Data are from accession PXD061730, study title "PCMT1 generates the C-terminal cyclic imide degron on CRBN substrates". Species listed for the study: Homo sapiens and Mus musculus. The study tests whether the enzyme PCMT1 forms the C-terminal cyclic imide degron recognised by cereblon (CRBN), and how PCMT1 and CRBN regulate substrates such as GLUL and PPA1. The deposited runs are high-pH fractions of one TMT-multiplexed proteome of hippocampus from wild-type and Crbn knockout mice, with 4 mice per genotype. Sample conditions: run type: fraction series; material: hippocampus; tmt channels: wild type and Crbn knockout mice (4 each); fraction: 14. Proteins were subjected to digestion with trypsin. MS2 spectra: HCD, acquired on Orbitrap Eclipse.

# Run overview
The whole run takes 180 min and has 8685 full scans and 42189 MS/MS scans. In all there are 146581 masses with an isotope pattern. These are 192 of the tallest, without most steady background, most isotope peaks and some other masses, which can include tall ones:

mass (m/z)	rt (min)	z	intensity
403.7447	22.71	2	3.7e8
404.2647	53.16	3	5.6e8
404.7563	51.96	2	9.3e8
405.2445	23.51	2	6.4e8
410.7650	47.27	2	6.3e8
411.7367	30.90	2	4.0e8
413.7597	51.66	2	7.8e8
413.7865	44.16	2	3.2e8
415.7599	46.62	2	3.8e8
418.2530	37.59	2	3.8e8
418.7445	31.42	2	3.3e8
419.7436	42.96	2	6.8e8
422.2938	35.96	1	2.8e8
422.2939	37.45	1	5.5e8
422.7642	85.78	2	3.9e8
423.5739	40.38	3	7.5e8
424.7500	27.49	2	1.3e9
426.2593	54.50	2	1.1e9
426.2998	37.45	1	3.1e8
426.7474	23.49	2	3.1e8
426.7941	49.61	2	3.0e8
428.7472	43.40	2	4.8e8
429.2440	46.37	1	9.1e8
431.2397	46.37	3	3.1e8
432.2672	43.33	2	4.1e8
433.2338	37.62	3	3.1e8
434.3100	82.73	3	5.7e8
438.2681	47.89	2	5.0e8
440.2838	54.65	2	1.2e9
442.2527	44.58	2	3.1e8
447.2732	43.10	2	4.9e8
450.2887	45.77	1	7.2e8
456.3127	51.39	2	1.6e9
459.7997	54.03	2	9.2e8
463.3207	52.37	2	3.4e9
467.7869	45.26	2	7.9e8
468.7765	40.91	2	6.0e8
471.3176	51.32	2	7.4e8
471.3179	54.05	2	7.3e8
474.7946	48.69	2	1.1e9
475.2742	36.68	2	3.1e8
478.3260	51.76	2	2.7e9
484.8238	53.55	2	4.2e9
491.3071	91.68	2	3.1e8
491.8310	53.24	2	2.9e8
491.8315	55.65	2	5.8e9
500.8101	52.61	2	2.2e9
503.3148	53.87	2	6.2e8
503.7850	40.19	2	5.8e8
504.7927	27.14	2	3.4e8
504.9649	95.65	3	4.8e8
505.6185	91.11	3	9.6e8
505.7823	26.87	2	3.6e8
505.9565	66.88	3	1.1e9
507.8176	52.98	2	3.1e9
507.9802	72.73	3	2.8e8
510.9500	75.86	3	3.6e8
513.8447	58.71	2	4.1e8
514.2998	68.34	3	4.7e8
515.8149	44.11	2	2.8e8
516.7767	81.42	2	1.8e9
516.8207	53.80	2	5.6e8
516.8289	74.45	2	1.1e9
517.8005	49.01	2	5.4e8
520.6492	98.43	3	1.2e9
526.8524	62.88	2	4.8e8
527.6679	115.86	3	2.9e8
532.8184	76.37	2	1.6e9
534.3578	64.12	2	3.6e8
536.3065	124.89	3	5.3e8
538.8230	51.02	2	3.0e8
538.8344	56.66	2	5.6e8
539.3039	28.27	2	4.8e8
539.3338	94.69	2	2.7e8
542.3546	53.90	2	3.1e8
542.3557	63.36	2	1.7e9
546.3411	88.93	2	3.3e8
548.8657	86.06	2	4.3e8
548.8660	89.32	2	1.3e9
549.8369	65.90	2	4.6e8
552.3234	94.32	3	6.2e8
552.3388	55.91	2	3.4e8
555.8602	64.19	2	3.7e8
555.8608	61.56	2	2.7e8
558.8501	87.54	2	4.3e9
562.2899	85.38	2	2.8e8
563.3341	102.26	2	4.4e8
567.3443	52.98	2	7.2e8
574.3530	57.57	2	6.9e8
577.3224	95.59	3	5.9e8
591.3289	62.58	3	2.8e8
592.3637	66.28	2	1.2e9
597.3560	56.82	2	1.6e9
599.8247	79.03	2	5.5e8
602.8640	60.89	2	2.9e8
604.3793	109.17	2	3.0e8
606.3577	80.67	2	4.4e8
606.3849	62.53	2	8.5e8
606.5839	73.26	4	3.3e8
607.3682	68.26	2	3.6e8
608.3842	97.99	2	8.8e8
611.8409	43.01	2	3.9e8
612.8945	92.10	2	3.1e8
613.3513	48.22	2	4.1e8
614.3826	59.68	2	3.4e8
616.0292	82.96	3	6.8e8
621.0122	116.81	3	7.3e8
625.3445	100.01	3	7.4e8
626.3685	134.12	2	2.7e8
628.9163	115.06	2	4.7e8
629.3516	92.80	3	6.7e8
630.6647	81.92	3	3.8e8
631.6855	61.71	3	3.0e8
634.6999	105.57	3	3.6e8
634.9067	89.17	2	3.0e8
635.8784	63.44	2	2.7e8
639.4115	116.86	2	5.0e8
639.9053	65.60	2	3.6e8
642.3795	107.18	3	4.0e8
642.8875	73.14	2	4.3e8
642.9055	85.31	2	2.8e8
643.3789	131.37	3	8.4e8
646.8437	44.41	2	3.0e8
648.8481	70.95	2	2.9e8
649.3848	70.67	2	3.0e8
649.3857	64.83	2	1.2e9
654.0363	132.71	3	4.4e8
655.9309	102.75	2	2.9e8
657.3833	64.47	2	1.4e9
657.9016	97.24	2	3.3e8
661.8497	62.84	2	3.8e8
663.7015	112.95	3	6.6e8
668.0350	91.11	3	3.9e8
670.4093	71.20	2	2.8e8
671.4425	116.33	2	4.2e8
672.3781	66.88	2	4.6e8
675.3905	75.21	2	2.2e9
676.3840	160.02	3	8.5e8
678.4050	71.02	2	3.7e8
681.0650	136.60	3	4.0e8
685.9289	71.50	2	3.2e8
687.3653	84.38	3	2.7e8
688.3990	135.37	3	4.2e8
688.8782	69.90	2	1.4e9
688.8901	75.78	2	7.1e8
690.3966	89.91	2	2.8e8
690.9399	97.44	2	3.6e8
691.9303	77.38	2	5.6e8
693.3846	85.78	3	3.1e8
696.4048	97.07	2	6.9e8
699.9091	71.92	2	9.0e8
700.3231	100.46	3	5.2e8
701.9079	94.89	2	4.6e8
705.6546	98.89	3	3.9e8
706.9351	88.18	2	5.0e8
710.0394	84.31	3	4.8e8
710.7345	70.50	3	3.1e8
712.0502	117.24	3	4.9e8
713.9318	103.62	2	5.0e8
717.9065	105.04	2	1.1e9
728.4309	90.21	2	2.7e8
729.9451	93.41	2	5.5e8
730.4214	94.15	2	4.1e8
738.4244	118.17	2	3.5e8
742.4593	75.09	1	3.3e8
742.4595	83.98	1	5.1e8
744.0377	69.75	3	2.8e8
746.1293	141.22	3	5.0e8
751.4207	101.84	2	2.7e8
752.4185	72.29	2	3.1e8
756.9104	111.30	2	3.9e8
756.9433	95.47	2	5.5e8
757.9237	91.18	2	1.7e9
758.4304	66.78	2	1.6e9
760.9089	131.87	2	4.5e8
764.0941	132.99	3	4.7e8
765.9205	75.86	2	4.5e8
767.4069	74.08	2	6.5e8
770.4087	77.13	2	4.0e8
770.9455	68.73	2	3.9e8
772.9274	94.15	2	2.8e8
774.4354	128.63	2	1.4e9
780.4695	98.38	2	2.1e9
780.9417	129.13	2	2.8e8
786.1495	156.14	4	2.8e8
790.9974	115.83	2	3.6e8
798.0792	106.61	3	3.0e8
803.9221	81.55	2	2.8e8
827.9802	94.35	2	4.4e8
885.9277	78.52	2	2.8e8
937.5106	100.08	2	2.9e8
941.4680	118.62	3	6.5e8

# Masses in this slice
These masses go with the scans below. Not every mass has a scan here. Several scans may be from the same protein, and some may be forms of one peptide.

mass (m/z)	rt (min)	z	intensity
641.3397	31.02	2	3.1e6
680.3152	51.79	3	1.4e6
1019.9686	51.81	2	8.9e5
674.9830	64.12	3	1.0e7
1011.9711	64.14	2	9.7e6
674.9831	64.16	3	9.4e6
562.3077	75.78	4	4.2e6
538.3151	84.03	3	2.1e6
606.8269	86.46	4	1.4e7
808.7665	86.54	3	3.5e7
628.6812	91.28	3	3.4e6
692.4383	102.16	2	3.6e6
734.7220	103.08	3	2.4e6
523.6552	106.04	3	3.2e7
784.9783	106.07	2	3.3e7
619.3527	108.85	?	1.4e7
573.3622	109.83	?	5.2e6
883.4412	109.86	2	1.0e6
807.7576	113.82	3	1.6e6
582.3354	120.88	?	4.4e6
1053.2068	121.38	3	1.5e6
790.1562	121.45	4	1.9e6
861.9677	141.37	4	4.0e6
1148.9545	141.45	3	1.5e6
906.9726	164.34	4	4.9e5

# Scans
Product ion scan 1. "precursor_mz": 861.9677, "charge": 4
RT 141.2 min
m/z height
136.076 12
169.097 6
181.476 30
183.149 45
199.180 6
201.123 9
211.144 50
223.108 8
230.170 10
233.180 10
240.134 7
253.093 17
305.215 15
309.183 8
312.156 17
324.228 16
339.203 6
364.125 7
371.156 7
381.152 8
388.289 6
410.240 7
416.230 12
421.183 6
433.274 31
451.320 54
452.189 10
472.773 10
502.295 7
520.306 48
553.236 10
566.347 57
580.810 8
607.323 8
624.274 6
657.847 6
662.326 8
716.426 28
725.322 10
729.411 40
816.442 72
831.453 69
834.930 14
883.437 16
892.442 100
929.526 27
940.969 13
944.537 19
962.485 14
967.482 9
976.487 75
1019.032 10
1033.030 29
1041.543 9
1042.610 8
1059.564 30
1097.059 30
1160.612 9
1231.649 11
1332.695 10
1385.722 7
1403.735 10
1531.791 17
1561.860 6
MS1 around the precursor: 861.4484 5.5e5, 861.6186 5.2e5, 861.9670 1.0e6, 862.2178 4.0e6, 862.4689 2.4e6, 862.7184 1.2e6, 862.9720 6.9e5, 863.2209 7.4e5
Candidates, best first:
1. [TMTpro]-QSPVDIDTATAQHDPALQPLLISYDK[TMTpro]	99%
Peaks accounted for:
m/z 892.442: b14++
m/z 976.487: b16++
m/z 816.442: y4
m/z 831.453: b5
m/z 566.347: y2
m/z 451.320: y1
m/z 211.144: int. PL
m/z 520.306: b2
m/z 183.149: int. PL-CO
m/z 729.411: y3
m/z 433.274: b1
m/z 1059.564: b7
m/z 1097.059: b18++
m/z 1033.030: b17++
m/z 716.426: b4
m/z 929.526: y5
m/z 944.537: b6
m/z 1531.791: b12
m/z 312.156: int. PVD
m/z 253.093: int. HD
m/z 883.437: b14-H2O++
m/z 324.228: int. PLL
m/z 305.215: intact tag
m/z 834.930: b13++
m/z 940.969: b15++
m/z 136.076: Imm-Y
m/z 1231.649: b9
m/z 1403.735: b11
m/z 452.189: int. AQHD
m/z 1332.695: b10
m/z 967.482: b16-H2O++
m/z 201.123: int. IS
m/z 1160.612: b8
m/z 1042.610: y6
m/z 381.152: int. QHD
m/z 410.240: int. PALQ
m/z 1385.722: b11-H2O
m/z 502.295: b2-H2O
m/z 421.183: int. HDPA
m/z 169.097: int. PA
m/z 339.203: int. LQP

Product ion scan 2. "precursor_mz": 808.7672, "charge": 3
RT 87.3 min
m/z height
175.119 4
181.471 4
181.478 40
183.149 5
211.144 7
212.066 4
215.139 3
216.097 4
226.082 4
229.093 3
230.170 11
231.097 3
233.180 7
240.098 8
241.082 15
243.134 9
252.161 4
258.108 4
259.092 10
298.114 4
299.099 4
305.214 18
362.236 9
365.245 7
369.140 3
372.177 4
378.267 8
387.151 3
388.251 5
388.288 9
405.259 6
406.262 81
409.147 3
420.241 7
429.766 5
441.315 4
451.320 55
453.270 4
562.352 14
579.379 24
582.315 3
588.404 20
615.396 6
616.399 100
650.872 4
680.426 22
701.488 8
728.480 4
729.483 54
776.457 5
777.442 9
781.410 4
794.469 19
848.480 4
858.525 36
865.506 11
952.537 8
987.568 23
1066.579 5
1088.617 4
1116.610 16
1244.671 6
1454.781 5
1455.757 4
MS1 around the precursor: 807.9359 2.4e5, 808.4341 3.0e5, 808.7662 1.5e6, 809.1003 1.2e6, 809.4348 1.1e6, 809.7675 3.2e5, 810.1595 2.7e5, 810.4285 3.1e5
Candidates, best first:
1. [TMTpro]-TPIIEEEQNNSANTQK[TMTpro]	99%
Peaks accounted for:
m/z 616.399: b3
m/z 406.262: b1
m/z 451.320: y1
m/z 729.483: b4
m/z 858.525: b5
m/z 579.379: y2
m/z 987.568: b6
m/z 680.426: y3
m/z 588.404: a3
m/z 794.469: y4
m/z 305.214: intact tag
m/z 1116.610: b7
m/z 241.082: int. EE-H2O
m/z 562.352: y2-NH3
m/z 865.506: y5
m/z 259.092: int. EE
m/z 777.442: y4-NH3
m/z 243.134: int. IE
m/z 701.488: a4
m/z 240.098: int. EQ-H2O
m/z 378.267: a1
m/z 952.537: y6
m/z 211.144: int. PI
m/z 1244.671: b8
m/z 776.457: y4-H2O
m/z 1066.579: y7
m/z 183.149: int. PI-CO
m/z 848.480: y5-NH3
m/z 216.097: int. NT
m/z 453.270: int. PIIE
m/z 372.177: int. IEE
m/z 258.108: int. EQ
m/z 1088.617: a7
m/z 215.139: int. IE-CO
m/z 229.093: int. NN
m/z 231.097: int. EE-CO
m/z 387.151: int. EEQ
m/z 369.140: int. EEQ-H2O
m/z 582.315: int. PIIEE

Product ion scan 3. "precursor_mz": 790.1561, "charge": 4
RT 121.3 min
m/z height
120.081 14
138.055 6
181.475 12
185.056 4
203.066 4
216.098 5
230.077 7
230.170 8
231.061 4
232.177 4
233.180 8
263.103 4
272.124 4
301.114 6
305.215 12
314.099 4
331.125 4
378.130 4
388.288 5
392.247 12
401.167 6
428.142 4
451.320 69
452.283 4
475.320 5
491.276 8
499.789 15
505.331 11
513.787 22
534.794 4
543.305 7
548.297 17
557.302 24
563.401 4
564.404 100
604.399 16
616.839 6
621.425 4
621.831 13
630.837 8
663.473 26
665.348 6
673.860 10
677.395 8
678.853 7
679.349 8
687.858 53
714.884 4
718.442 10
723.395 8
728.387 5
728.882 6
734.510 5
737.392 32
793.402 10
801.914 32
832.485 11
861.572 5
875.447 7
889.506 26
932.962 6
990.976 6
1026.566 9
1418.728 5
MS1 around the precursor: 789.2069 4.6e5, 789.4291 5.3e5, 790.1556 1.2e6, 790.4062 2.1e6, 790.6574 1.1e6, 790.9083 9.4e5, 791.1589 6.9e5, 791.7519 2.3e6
Candidates, best first:
1. [TMTpro]-SIVNNGHSFNVEFDDSQDNAVLK[TMTpro]	99%
Peaks accounted for:
m/z 564.404: y2
m/z 451.320: y1
m/z 687.858: b10++
m/z 737.392: b11++
m/z 801.914: b12++
m/z 889.506: b6
m/z 663.473: y3
m/z 557.302: b8++
m/z 513.787: b7++
m/z 548.297: b8-H2O++
m/z 604.399: b3
m/z 120.081: Imm-F
m/z 621.831: b9-H2O++
m/z 305.215: intact tag
m/z 392.247: b1
m/z 505.331: b2
m/z 832.485: b5
m/z 793.402: b12-NH3++
m/z 718.442: b4
m/z 1026.566: b7
m/z 630.837: b9++
m/z 679.349: b10-NH3++
m/z 875.447: b13++
m/z 678.853: b10-H2O++
m/z 230.077: int. DN
m/z 728.882: b11-NH3++
m/z 301.114: int. DNA
m/z 932.962: b14++
m/z 734.510: y4
m/z 216.098: int. SQ
m/z 728.387: b11-H2O++
m/z 203.066: int. DS
m/z 378.130: int. FDD
m/z 185.056: int. DS-H2O
m/z 263.103: int. FD
m/z 331.125: int. DSQ
m/z 231.061: int. DD

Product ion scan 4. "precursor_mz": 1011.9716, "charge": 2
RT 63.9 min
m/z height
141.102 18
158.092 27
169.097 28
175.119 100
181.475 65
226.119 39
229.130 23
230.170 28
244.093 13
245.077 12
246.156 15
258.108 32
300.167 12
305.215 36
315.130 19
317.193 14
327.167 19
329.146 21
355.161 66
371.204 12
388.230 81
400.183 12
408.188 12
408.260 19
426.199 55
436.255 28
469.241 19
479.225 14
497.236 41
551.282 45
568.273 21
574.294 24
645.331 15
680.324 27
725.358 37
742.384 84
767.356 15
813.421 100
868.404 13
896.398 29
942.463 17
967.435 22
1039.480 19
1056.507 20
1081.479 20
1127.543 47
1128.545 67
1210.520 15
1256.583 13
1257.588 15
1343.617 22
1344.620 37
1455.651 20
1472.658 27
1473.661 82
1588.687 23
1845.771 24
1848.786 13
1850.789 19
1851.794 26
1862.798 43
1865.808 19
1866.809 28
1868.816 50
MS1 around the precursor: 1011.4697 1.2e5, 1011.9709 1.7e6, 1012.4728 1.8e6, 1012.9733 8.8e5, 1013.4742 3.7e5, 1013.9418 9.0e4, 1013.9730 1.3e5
Candidates, best first:
1. [TMTpro]-MDESEANEAPAGEAAAR	99%
Peaks accounted for:
m/z 813.421: y9
m/z 175.119: y1
m/z 742.384: y8
m/z 388.230: y4
m/z 355.161: int. PAGE
m/z 426.199: int. PAGEA
m/z 1127.543: y12
m/z 551.282: b2
m/z 497.236: int. PAGEAA
m/z 226.119: int. PAG
m/z 725.358: y8-NH3
m/z 305.215: intact tag
m/z 258.108: int. AGE
m/z 896.398: b5
m/z 169.097: int. AP
m/z 436.255: b1
m/z 158.092: y1-NH3
m/z 680.324: b3
m/z 1472.658: y15
m/z 574.294: y6
m/z 229.130: y2-NH3
m/z 1343.617: y14
m/z 967.435: b6
m/z 329.146: int. AGEA
m/z 1081.479: b7
m/z 1056.507: y11
m/z 315.130: int. EAN
m/z 1039.480: y11-NH3
m/z 408.260: a1
m/z 141.102: int. AP-CO
m/z 942.463: y10
m/z 1257.588: y13 isotope
m/z 645.331: y7
m/z 767.356: b4
m/z 246.156: y2
m/z 1210.520: b8
m/z 317.193: y3
m/z 868.404: a5
m/z 244.093: int. NE
m/z 1256.583: y13
m/z 300.167: y3-NH3
m/z 371.204: y4-NH3
m/z 245.077: int. DE

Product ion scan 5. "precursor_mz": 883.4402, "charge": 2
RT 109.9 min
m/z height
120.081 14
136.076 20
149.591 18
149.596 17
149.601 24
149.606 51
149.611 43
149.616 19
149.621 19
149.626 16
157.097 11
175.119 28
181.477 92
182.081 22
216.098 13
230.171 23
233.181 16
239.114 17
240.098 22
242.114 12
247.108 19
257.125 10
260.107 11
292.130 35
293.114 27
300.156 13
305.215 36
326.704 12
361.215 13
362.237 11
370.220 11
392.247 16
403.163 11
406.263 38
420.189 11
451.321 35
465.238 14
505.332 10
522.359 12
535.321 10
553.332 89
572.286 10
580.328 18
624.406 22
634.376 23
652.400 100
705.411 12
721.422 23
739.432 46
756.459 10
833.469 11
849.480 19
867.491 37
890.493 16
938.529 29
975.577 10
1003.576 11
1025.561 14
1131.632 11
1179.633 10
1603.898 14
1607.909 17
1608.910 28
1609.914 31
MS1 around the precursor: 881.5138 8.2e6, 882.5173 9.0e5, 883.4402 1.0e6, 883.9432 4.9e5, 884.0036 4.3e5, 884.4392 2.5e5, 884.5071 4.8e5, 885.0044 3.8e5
Candidates, best first:
1. [TMTpro]-TFVSQASATMQQY	99%
Peaks accounted for:
m/z 652.400: b3
m/z 553.332: b2
m/z 739.432: b4
m/z 406.263: b1
m/z 867.491: b5
m/z 305.215: intact tag
m/z 292.130: y2-H2O
m/z 938.529: b6
m/z 293.114: y2-NH3
m/z 721.422: b4-H2O
m/z 182.081: y1
m/z 624.406: a3
m/z 136.076: Imm-Y
m/z 849.480: b5-H2O
m/z 1025.561: b7
m/z 120.081: Imm-F
m/z 420.189: y3-H2O
m/z 535.321: b2-H2O
m/z 1179.633: b9-H2O

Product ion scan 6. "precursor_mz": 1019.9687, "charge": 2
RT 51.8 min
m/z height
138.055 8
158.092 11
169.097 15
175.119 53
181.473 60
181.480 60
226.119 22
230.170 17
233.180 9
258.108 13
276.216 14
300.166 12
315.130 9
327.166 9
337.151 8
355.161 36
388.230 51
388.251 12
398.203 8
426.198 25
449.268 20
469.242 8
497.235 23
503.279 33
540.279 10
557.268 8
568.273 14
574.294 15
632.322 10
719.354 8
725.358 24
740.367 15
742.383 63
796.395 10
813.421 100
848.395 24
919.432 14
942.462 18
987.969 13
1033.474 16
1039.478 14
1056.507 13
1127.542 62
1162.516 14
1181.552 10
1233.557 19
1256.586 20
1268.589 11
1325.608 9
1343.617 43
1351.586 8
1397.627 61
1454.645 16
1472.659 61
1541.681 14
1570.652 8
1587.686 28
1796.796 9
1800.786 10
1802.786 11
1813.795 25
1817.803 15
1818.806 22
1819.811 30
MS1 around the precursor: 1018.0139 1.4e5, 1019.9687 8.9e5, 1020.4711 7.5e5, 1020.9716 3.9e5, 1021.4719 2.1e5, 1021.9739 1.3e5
Against scan 4, the neutral mass is about 15.99 Da heavier. Shared peaks include scan 4's y8, y9, y10, y11, y12, y13, y14 and y15.
Candidates, best first:
1. [TMTpro]-M[Oxidation]DESEANEAPAGEAAAR	99%
Peaks accounted for:
m/z 813.421: y9
m/z 742.383: y8
m/z 1127.542: y12
m/z 1472.659: y15
m/z 175.119: y1
m/z 388.230: y4
m/z 1343.617: y14
m/z 355.161: int. PAGE
m/z 503.279: b2-CH4SO
m/z 1587.686: y16
m/z 426.198: int. PAGEA
m/z 848.395: b5-CH4SO
m/z 725.358: y8-NH3
m/z 497.235: int. PAGEAA
m/z 226.119: int. PAG
m/z 1256.586: y13
m/z 1233.557: b9-CH4SO
m/z 942.462: y10
m/z 1033.474: b7-CH4SO
m/z 1454.645: y15-H2O
m/z 574.294: y6
m/z 169.097: int. AP
m/z 1162.516: b8-CH4SO
m/z 919.432: b6-CH4SO
m/z 1039.478: y11-NH3
m/z 258.108: int. AGE
m/z 1056.507: y11
m/z 987.969: precursor-CH4SO++
m/z 300.166: y3-NH3
m/z 158.092: y1-NH3
m/z 796.395: y9-NH3
m/z 632.322: b3-CH4SO
m/z 315.130: int. EAN
m/z 1325.608: y14-H2O
m/z 1570.652: y16-NH3
m/z 719.354: b4-CH4SO
m/z 557.268: y6-NH3

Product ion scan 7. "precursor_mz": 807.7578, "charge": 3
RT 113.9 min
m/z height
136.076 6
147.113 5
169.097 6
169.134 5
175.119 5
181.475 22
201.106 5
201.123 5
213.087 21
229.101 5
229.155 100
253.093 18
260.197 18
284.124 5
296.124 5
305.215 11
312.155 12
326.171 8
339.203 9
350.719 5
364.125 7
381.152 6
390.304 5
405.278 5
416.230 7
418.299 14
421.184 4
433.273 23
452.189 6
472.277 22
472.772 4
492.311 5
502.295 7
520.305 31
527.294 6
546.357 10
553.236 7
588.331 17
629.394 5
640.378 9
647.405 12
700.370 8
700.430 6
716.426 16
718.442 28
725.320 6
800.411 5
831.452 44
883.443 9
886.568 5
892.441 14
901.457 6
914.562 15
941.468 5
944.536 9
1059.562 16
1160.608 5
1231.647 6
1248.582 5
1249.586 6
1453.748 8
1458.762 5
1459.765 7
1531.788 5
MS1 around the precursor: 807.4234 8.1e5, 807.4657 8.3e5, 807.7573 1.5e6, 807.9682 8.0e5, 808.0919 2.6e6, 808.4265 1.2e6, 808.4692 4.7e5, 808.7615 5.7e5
Relative to scan 1, the neutral mass is about 1023.59 Da lighter. Recurring here: scan 1's b4, b5, b6, b7, b8, b9, b12 and b14++.
Candidates, best first:
1. [TMTpro]-QSPVDIDTATAQHDPALQPL	99%
Peaks accounted for:
m/z 229.155: y2
m/z 831.452: b5
m/z 520.305: b2
m/z 433.273: b1
m/z 213.087: int. DP
m/z 253.093: int. HD
m/z 1059.562: b7
m/z 716.426: b4
m/z 892.441: b14++
m/z 312.155: int. PVD
m/z 305.215: intact tag
m/z 339.203: y3-H2O
m/z 944.536: b6
m/z 883.443: b14-H2O++
m/z 502.295: b2-H2O
m/z 1231.647: b9
m/z 452.189: int. AQHD
m/z 169.097: int. PA
m/z 381.152: int. QHD
m/z 405.278: a1
m/z 1531.788: b12
m/z 284.124: int. DPA
m/z 1160.608: b8
m/z 492.311: a2
m/z 421.184: int. HDPA

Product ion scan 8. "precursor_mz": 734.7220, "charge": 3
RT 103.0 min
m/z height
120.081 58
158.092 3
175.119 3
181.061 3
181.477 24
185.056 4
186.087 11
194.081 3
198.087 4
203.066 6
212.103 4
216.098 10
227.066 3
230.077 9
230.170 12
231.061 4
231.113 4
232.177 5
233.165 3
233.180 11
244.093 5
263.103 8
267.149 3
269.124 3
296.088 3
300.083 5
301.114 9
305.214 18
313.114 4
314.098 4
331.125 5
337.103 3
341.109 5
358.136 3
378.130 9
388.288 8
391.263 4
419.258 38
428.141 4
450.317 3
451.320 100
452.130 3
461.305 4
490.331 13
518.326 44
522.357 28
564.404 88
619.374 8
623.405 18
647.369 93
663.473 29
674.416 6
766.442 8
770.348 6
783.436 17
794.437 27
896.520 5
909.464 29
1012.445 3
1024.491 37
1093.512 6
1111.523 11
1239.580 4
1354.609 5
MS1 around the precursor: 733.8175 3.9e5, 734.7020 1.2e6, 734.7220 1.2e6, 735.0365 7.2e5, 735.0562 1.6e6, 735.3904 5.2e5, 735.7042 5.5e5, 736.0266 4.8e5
Compared with scan 3, the neutral mass is about 955.45 Da lighter. The peaks in common include that scan's y1, y2 and y3.
Candidates, best first:
1. [TMTpro]-NVEFDDSQDNAVLK[TMTpro]	99%
Peaks accounted for:
m/z 451.320: y1
m/z 647.369: b3
m/z 564.404: y2
m/z 120.081: Imm-F
m/z 518.326: b2
m/z 419.258: b1
m/z 1024.491: b6
m/z 663.473: y3
m/z 909.464: b5
m/z 794.437: b4
m/z 305.214: intact tag
m/z 490.331: a2
m/z 186.087: int. NA
m/z 1111.523: b7
m/z 216.098: int. SQ
m/z 230.077: int. DN
m/z 301.114: int. DNA
m/z 378.130: int. FDD
m/z 263.103: int. FD
m/z 619.374: a3
m/z 766.442: a4
m/z 1093.512: b7-H2O
m/z 203.066: int. DS
m/z 331.125: int. DSQ
m/z 244.093: int. QD
m/z 1354.609: b9
m/z 231.061: int. DD
m/z 198.087: int. SQ-H2O
m/z 313.114: int. DSQ-H2O
m/z 185.056: int. DS-H2O
m/z 391.263: a1
m/z 1239.580: b8
m/z 158.092: int. NA-CO
m/z 358.136: int. QDN

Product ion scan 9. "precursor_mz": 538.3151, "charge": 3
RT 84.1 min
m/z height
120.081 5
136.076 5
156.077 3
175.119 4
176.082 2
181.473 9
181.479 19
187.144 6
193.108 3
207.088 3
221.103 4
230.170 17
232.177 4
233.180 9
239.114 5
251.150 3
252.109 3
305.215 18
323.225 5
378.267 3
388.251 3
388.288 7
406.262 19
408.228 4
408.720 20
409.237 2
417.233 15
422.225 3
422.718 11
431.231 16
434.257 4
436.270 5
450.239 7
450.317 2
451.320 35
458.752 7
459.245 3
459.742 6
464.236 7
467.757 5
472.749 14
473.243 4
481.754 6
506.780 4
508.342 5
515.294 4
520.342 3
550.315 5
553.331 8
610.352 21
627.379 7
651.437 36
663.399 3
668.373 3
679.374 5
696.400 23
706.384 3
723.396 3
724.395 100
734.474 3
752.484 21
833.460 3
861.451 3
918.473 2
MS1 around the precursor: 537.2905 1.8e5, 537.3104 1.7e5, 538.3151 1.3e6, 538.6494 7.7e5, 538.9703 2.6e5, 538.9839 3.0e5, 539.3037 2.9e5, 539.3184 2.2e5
Candidates, best first:
1. [TMTpro]-TFGNHTLSK[TMTpro]	99%
Peaks accounted for:
m/z 724.395: b4
m/z 651.437: y3
m/z 451.320: y1
m/z 696.400: a4
m/z 610.352: b3
m/z 752.484: y4
m/z 406.262: b1
m/z 305.215: intact tag
m/z 431.231: b5++
m/z 472.749: b6-H2O++
m/z 422.718: b5-NH3++
m/z 553.331: b2
m/z 481.754: b6++
m/z 436.270: y5-H2O++
m/z 120.081: Imm-F
m/z 239.114: int. HT
m/z 473.243: b6-NH3++
m/z 221.103: int. HT-H2O
m/z 422.225: b5-H2O++
m/z 734.474: y4-H2O
m/z 520.342: y2-H2O
m/z 252.109: int. NH
m/z 706.384: b4-H2O
m/z 833.460: a5
m/z 861.451: b5
m/z 378.267: a1

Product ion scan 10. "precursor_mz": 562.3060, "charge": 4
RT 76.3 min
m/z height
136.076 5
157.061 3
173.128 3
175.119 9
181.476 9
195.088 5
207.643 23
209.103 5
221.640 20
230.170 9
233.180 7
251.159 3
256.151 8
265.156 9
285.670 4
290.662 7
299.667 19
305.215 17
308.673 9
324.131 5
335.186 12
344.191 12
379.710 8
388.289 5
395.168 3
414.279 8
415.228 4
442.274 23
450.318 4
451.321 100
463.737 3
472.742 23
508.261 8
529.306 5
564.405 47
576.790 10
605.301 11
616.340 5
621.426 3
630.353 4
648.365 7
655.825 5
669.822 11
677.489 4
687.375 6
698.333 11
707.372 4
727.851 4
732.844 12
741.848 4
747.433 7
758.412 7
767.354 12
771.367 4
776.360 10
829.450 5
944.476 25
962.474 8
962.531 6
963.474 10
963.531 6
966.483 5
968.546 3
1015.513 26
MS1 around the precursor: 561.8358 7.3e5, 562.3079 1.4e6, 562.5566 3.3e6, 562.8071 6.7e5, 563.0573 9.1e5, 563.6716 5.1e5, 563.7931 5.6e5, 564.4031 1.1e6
Candidates, best first:
1. [TMTpro]-HSSAAADAHGEGSSLLK[TMTpro]	99%
Peaks accounted for:
m/z 451.321: y1
m/z 564.405: y2
m/z 1015.513: b8
m/z 944.476: b7
m/z 472.742: b7++
m/z 442.274: b1
m/z 221.640: b1++
m/z 299.667: b3-H2O++
m/z 305.215: intact tag
m/z 344.191: b4++
m/z 732.844: b13-H2O++
m/z 335.186: b4-H2O++
m/z 669.822: b11++
m/z 605.301: b10++
m/z 698.333: b12++
m/z 576.790: b9++
m/z 776.360: b14-H2O++
m/z 308.673: b3++
m/z 265.156: b2++
m/z 256.151: b2-H2O++
m/z 379.710: b5++
m/z 414.279: a1
m/z 508.261: b8++
m/z 758.412: b5
m/z 687.375: b4
m/z 209.103: int. AH
m/z 829.450: b6
m/z 529.306: b2
m/z 195.088: int. HG
m/z 616.340: b3
m/z 324.131: int. DAH
m/z 677.489: y3
m/z 741.848: b13++
m/z 415.228: b6++
m/z 395.168: int. ADAH
m/z 463.737: b7-H2O++

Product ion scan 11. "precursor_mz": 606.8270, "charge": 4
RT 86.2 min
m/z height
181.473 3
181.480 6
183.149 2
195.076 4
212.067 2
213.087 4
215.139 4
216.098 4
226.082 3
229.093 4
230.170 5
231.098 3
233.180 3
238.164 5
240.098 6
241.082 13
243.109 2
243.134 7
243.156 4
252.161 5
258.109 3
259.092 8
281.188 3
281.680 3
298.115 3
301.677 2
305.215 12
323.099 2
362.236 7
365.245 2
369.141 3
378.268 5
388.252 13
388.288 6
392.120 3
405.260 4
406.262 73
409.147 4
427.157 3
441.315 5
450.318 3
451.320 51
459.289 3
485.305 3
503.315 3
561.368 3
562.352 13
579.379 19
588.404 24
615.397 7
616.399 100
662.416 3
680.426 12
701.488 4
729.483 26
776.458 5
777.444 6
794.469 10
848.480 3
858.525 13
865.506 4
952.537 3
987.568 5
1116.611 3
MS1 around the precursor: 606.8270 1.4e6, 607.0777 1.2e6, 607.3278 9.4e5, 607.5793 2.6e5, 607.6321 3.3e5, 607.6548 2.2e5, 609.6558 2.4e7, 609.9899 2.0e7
The same neutral mass as scan 2, in a different charge state. Recurring here: scan 2's b6, b7, y1, y2, y3, y4, y5 and y6.
Candidates, best first:
1. [TMTpro]-TPIIEEEQNNSANTQK[TMTpro]	99%
Peaks accounted for:
m/z 616.399: b3
m/z 406.262: b1
m/z 451.320: y1
m/z 729.483: b4
m/z 588.404: a3
m/z 579.379: y2
m/z 562.352: y2-NH3
m/z 241.082: int. EE-H2O
m/z 858.525: b5
m/z 305.215: intact tag
m/z 680.426: y3
m/z 794.469: y4
m/z 259.092: int. EE
m/z 243.134: int. IE
m/z 777.444: y4-NH3
m/z 240.098: int. EQ-H2O
m/z 776.458: y4-H2O
m/z 378.268: a1
m/z 987.568: b6
m/z 229.093: int. NN
m/z 865.506: y5
m/z 215.139: int. IE-CO
m/z 701.488: a4
m/z 216.098: int. NT
m/z 231.098: int. EE-CO
m/z 258.109: int. EQ
m/z 281.680: y2-NH3++
m/z 662.416: y3-H2O
m/z 1116.611: b7
m/z 848.480: y5-NH3
m/z 503.315: b2
m/z 952.537: y6
m/z 561.368: y2-H2O
m/z 485.305: b2-H2O
m/z 243.109: int. QN

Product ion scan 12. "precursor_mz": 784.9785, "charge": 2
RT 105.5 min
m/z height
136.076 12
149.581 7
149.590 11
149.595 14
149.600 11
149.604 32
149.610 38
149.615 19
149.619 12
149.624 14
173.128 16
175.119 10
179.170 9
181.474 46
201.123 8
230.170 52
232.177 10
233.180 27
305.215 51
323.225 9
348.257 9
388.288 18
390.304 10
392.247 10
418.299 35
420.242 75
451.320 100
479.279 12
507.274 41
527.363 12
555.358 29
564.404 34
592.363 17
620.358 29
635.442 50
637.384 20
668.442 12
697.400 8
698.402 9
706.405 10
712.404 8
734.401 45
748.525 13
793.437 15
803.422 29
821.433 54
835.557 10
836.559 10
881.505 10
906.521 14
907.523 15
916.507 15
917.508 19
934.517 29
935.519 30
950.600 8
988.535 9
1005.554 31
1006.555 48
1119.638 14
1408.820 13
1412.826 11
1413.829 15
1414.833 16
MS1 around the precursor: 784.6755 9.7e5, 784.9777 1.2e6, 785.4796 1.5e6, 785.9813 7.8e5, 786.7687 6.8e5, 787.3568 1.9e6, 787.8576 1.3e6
Candidates, best first:
1. [TMTpro]-DSLNSIALK[TMTpro]	99%
Peaks accounted for:
m/z 451.320: y1
m/z 420.242: b1
m/z 821.433: b5
m/z 305.215: intact tag
m/z 635.442: y3
m/z 734.401: b4
m/z 507.274: b2
m/z 564.404: y2
m/z 1005.554: b7
m/z 935.519: b6 isotope
m/z 620.358: b3
m/z 803.422: b5-H2O
m/z 934.517: b6
m/z 592.363: a3
m/z 173.128: int. SL-CO
m/z 907.523: a6 isotope
m/z 916.507: b6-H2O
m/z 793.437: a5
m/z 906.521: a6
m/z 748.525: y4
m/z 479.279: a2
m/z 706.405: a4
m/z 392.247: a1
m/z 836.559: y5 isotope
m/z 835.557: y5
m/z 988.535: b7-NH3
m/z 201.123: int. SL

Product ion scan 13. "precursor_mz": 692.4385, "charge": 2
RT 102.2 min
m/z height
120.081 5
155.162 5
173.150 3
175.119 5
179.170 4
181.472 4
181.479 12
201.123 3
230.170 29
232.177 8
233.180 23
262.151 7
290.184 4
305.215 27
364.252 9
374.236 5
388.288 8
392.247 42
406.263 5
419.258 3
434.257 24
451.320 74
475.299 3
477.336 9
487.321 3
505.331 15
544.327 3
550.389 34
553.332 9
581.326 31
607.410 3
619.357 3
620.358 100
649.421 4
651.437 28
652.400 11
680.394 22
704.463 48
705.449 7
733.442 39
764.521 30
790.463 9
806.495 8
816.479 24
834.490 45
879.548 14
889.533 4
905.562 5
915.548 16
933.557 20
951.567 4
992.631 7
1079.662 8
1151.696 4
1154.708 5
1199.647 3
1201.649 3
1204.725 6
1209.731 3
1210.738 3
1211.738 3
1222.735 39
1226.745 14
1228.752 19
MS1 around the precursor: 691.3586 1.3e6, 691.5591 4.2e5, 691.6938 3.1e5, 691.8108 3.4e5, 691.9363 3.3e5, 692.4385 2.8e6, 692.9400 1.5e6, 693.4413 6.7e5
Candidates, best first:
1. [TMTpro]-SIDLTVK[TMTpro]	90%
2. [TMTpro]-SLDLTVK[TMTpro]	5%
Fragments explained for the leading candidate:
m/z 620.358: b3
m/z 451.320: y1
m/z 834.490: b5
m/z 392.247: b1
m/z 733.442: b4
m/z 550.389: y2
m/z 764.521: y4
m/z 651.437: y3
m/z 305.215: intact tag
m/z 816.479: b5-H2O
m/z 933.557: b6
m/z 915.548: b6-H2O
m/z 505.331: b2
m/z 879.548: y5
m/z 364.252: a1
m/z 477.336: a2
m/z 806.495: a5
m/z 992.631: y6
m/z 705.449: a4
m/z 905.562: a6
m/z 487.321: b2-H2O
m/z 201.123: int. TV

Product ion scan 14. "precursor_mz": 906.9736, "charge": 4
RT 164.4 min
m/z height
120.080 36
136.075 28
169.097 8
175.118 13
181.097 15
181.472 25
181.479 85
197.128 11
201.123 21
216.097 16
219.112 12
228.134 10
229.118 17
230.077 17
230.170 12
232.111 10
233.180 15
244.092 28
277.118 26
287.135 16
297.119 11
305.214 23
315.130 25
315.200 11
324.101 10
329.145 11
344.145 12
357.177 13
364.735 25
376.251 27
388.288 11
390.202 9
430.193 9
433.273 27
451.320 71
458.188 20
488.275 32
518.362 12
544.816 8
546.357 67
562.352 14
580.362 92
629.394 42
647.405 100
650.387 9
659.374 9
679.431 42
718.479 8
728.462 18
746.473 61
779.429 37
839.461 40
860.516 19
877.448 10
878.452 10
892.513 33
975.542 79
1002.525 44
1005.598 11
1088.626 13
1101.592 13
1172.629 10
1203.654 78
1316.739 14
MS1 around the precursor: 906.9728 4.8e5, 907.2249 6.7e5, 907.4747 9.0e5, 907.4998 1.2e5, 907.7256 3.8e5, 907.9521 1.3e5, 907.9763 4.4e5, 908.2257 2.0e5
Candidates, best first:
1. [TMTpro]-AGLTVNDIDIFEINEAFASQAVYC[Carbamidomethyl]VEK[TMTpro]	99%
Peaks accounted for:
m/z 647.405: b4
m/z 580.362: y2
m/z 975.542: b7
m/z 1203.654: b9
m/z 451.320: y1
m/z 546.357: b3
m/z 746.473: b5
m/z 1002.525: y5
m/z 629.394: b4-H2O
m/z 679.431: y3
m/z 839.461: y4
m/z 120.080: Imm-F
m/z 244.092: int. NE
m/z 136.075: Imm-Y
m/z 376.251: b1
m/z 433.273: b2
m/z 277.118: int. FE
m/z 315.130: int. NEA
m/z 305.214: intact tag
m/z 201.123: int. TV
m/z 458.188: int. NDID
m/z 860.516: b6
m/z 728.462: b5-H2O
m/z 229.118: int. DI
m/z 230.077: int. ND
m/z 287.135: int. ASQ
m/z 216.097: int. SQ
m/z 1316.739: b10
m/z 562.352: y2-H2O
m/z 1101.592: y6
m/z 1088.626: b8
m/z 357.177: int. EIN
m/z 219.112: int. AF
m/z 518.362: a3
m/z 344.145: int. DID
m/z 329.145: int. VND
m/z 297.119: int. NEA-H2O
m/z 324.101: int. YC[Carbamidomethyl]
m/z 228.134: int. IN
m/z 1172.629: y7
m/z 430.193: int. TVND
m/z 390.202: int. IFE
m/z 718.479: a5

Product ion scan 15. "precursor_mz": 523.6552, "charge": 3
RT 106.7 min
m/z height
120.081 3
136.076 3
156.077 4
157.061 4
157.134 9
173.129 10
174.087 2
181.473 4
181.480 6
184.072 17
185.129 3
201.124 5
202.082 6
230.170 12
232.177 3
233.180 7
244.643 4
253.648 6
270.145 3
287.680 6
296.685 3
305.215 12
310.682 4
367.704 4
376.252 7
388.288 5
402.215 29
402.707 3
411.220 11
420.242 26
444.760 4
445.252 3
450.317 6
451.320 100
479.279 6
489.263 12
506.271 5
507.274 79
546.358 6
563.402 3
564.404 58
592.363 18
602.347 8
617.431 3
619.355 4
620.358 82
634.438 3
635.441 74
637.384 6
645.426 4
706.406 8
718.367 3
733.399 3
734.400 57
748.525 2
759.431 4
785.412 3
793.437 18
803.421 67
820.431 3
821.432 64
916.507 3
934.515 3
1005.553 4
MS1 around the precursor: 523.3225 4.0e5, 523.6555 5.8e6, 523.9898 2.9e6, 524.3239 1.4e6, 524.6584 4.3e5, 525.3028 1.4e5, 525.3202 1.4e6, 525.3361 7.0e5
The same neutral mass as scan 12, at another charge. Recurring here: that scan's b4, b5, b6, b7, y1, y2, y3 and y4.
Candidates, best first:
1. [TMTpro]-DSLNSIALK[TMTpro]	99%
Peaks accounted for:
m/z 451.320: y1
m/z 620.358: b3
m/z 507.274: b2
m/z 635.441: y3
m/z 803.421: b5-H2O
m/z 821.432: b5
m/z 564.404: y2
m/z 734.400: b4
m/z 420.242: b1
m/z 793.437: a5
m/z 592.363: a3
m/z 184.072: int. NS-H2O
m/z 489.263: b2-H2O
m/z 305.215: intact tag
m/z 173.129: int. SL-CO
m/z 157.134: int. IA-CO
m/z 602.347: b3-H2O
m/z 706.406: a4
m/z 479.279: a2
m/z 202.082: int. NS
m/z 201.124: int. SL
m/z 1005.553: b7
m/z 916.507: b6-H2O
m/z 185.129: int. IA
m/z 617.431: y3-H2O
m/z 934.515: b6
m/z 748.525: y4
m/z 174.087: int. NS-CO

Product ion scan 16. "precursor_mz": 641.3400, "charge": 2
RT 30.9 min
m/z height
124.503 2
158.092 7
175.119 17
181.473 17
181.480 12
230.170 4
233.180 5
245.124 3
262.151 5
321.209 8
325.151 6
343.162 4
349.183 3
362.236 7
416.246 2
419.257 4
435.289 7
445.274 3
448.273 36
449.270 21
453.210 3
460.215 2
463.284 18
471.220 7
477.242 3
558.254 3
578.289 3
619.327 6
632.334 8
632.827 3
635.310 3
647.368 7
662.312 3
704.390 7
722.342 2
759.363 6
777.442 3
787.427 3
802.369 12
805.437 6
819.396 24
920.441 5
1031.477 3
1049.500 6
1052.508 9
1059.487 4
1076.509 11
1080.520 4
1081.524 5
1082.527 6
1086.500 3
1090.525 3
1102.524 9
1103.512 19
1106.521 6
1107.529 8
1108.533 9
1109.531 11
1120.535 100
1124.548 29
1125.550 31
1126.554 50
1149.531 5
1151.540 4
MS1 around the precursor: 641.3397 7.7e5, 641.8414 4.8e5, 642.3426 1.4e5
Candidates, best first:
1. [TMTpro]-GTPSGTQSSR	99%
Peaks accounted for:
m/z 819.396: y8
m/z 463.284: b2
m/z 175.119: y1
m/z 802.369: y8-NH3
m/z 632.334: precursor-H2O++
m/z 704.390: b5
m/z 362.236: b1
m/z 158.092: y1-NH3
m/z 435.289: a2
m/z 471.220: int. PSGTQ
m/z 647.368: b4
m/z 805.437: b6
m/z 920.441: y9
m/z 262.151: y2
m/z 343.162: int. TPSG
m/z 635.310: y6
m/z 558.254: int. PSGTQS
m/z 245.124: y2-NH3
m/z 578.289: y5
m/z 787.427: b6-H2O
m/z 777.442: a6
m/z 445.274: b2-H2O
m/z 349.183: y3
m/z 1090.525: b9-NH3
m/z 477.242: y4
m/z 632.827: precursor-NH3++
m/z 722.342: y7
m/z 460.215: y4-NH3

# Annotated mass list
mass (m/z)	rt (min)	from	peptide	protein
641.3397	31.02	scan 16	[TMTpro]-GTPSGTQSSR	Birc6
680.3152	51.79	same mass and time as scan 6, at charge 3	[TMTpro]-M[Oxidation]DESEANEAPAGEAAAR	Oxr1
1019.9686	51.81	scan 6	[TMTpro]-M[Oxidation]DESEANEAPAGEAAAR	Oxr1
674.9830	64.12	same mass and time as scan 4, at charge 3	[TMTpro]-MDESEANEAPAGEAAAR	Oxr1
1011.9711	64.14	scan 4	[TMTpro]-MDESEANEAPAGEAAAR	Oxr1
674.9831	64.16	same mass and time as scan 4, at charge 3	[TMTpro]-MDESEANEAPAGEAAAR	Oxr1
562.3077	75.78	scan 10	[TMTpro]-HSSAAADAHGEGSSLLK[TMTpro]	Oxr1
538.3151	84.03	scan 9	[TMTpro]-TFGNHTLSK[TMTpro]	Oxr1
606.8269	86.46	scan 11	[TMTpro]-TPIIEEEQNNSANTQK[TMTpro]	Oxr1
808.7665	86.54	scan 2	[TMTpro]-TPIIEEEQNNSANTQK[TMTpro]	Oxr1
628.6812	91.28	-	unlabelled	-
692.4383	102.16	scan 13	[TMTpro]-SIDLTVK[TMTpro]	Birc6 (or a close relative)
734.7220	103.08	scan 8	[TMTpro]-NVEFDDSQDNAVLK[TMTpro]	Ca2
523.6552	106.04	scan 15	[TMTpro]-DSLNSIALK[TMTpro]	Oxr1
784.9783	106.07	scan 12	[TMTpro]-DSLNSIALK[TMTpro]	Oxr1
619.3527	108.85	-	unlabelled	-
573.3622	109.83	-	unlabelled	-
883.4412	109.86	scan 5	[TMTpro]-TFVSQASATMQQY	Oxr1
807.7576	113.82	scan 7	[TMTpro]-QSPVDIDTATAQHDPALQPL	Ca2
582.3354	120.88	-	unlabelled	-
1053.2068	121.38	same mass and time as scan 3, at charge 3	[TMTpro]-SIVNNGHSFNVEFDDSQDNAVLK[TMTpro]	Ca2
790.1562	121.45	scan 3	[TMTpro]-SIVNNGHSFNVEFDDSQDNAVLK[TMTpro]	Ca2
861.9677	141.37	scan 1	[TMTpro]-QSPVDIDTATAQHDPALQPLLISYDK[TMTpro]	Ca2
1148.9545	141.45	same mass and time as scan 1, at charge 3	[TMTpro]-QSPVDIDTATAQHDPALQPLLISYDK[TMTpro]	Ca2
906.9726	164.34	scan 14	[TMTpro]-AGLTVNDIDIFEINEAFASQAVYC[Carbamidomethyl]VEK[TMTpro]	Acaa1a (or a close relative)

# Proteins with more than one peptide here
- Scans 1, 3, 7 and 8: 4 peptides of Carbonic anhydrase 2 (Ca2, P00920). These scans cover residues 28-53 and 58-80 of its 260 residues.
- Scans 2, 4, 5, 6, 9, 10, 11, 12 and 15: 6 peptides of Oxidation resistance protein 1 (Oxr1, Q4KMM3). These scans cover residues 44-59, 106-114, 524-540, 562-574, 626-642 and 843-851 of its 866 residues.
- Scans 13 and 16: 2 peptides of Dual E2 ubiquitin-conjugating enzyme/E3 ubiquitin-protein ligase BIRC6 (Birc6, O88738). These scans cover residues 4025-4031 and 4741-4750 of its 4882 residues. 1 of the peptides could also come from a close relative.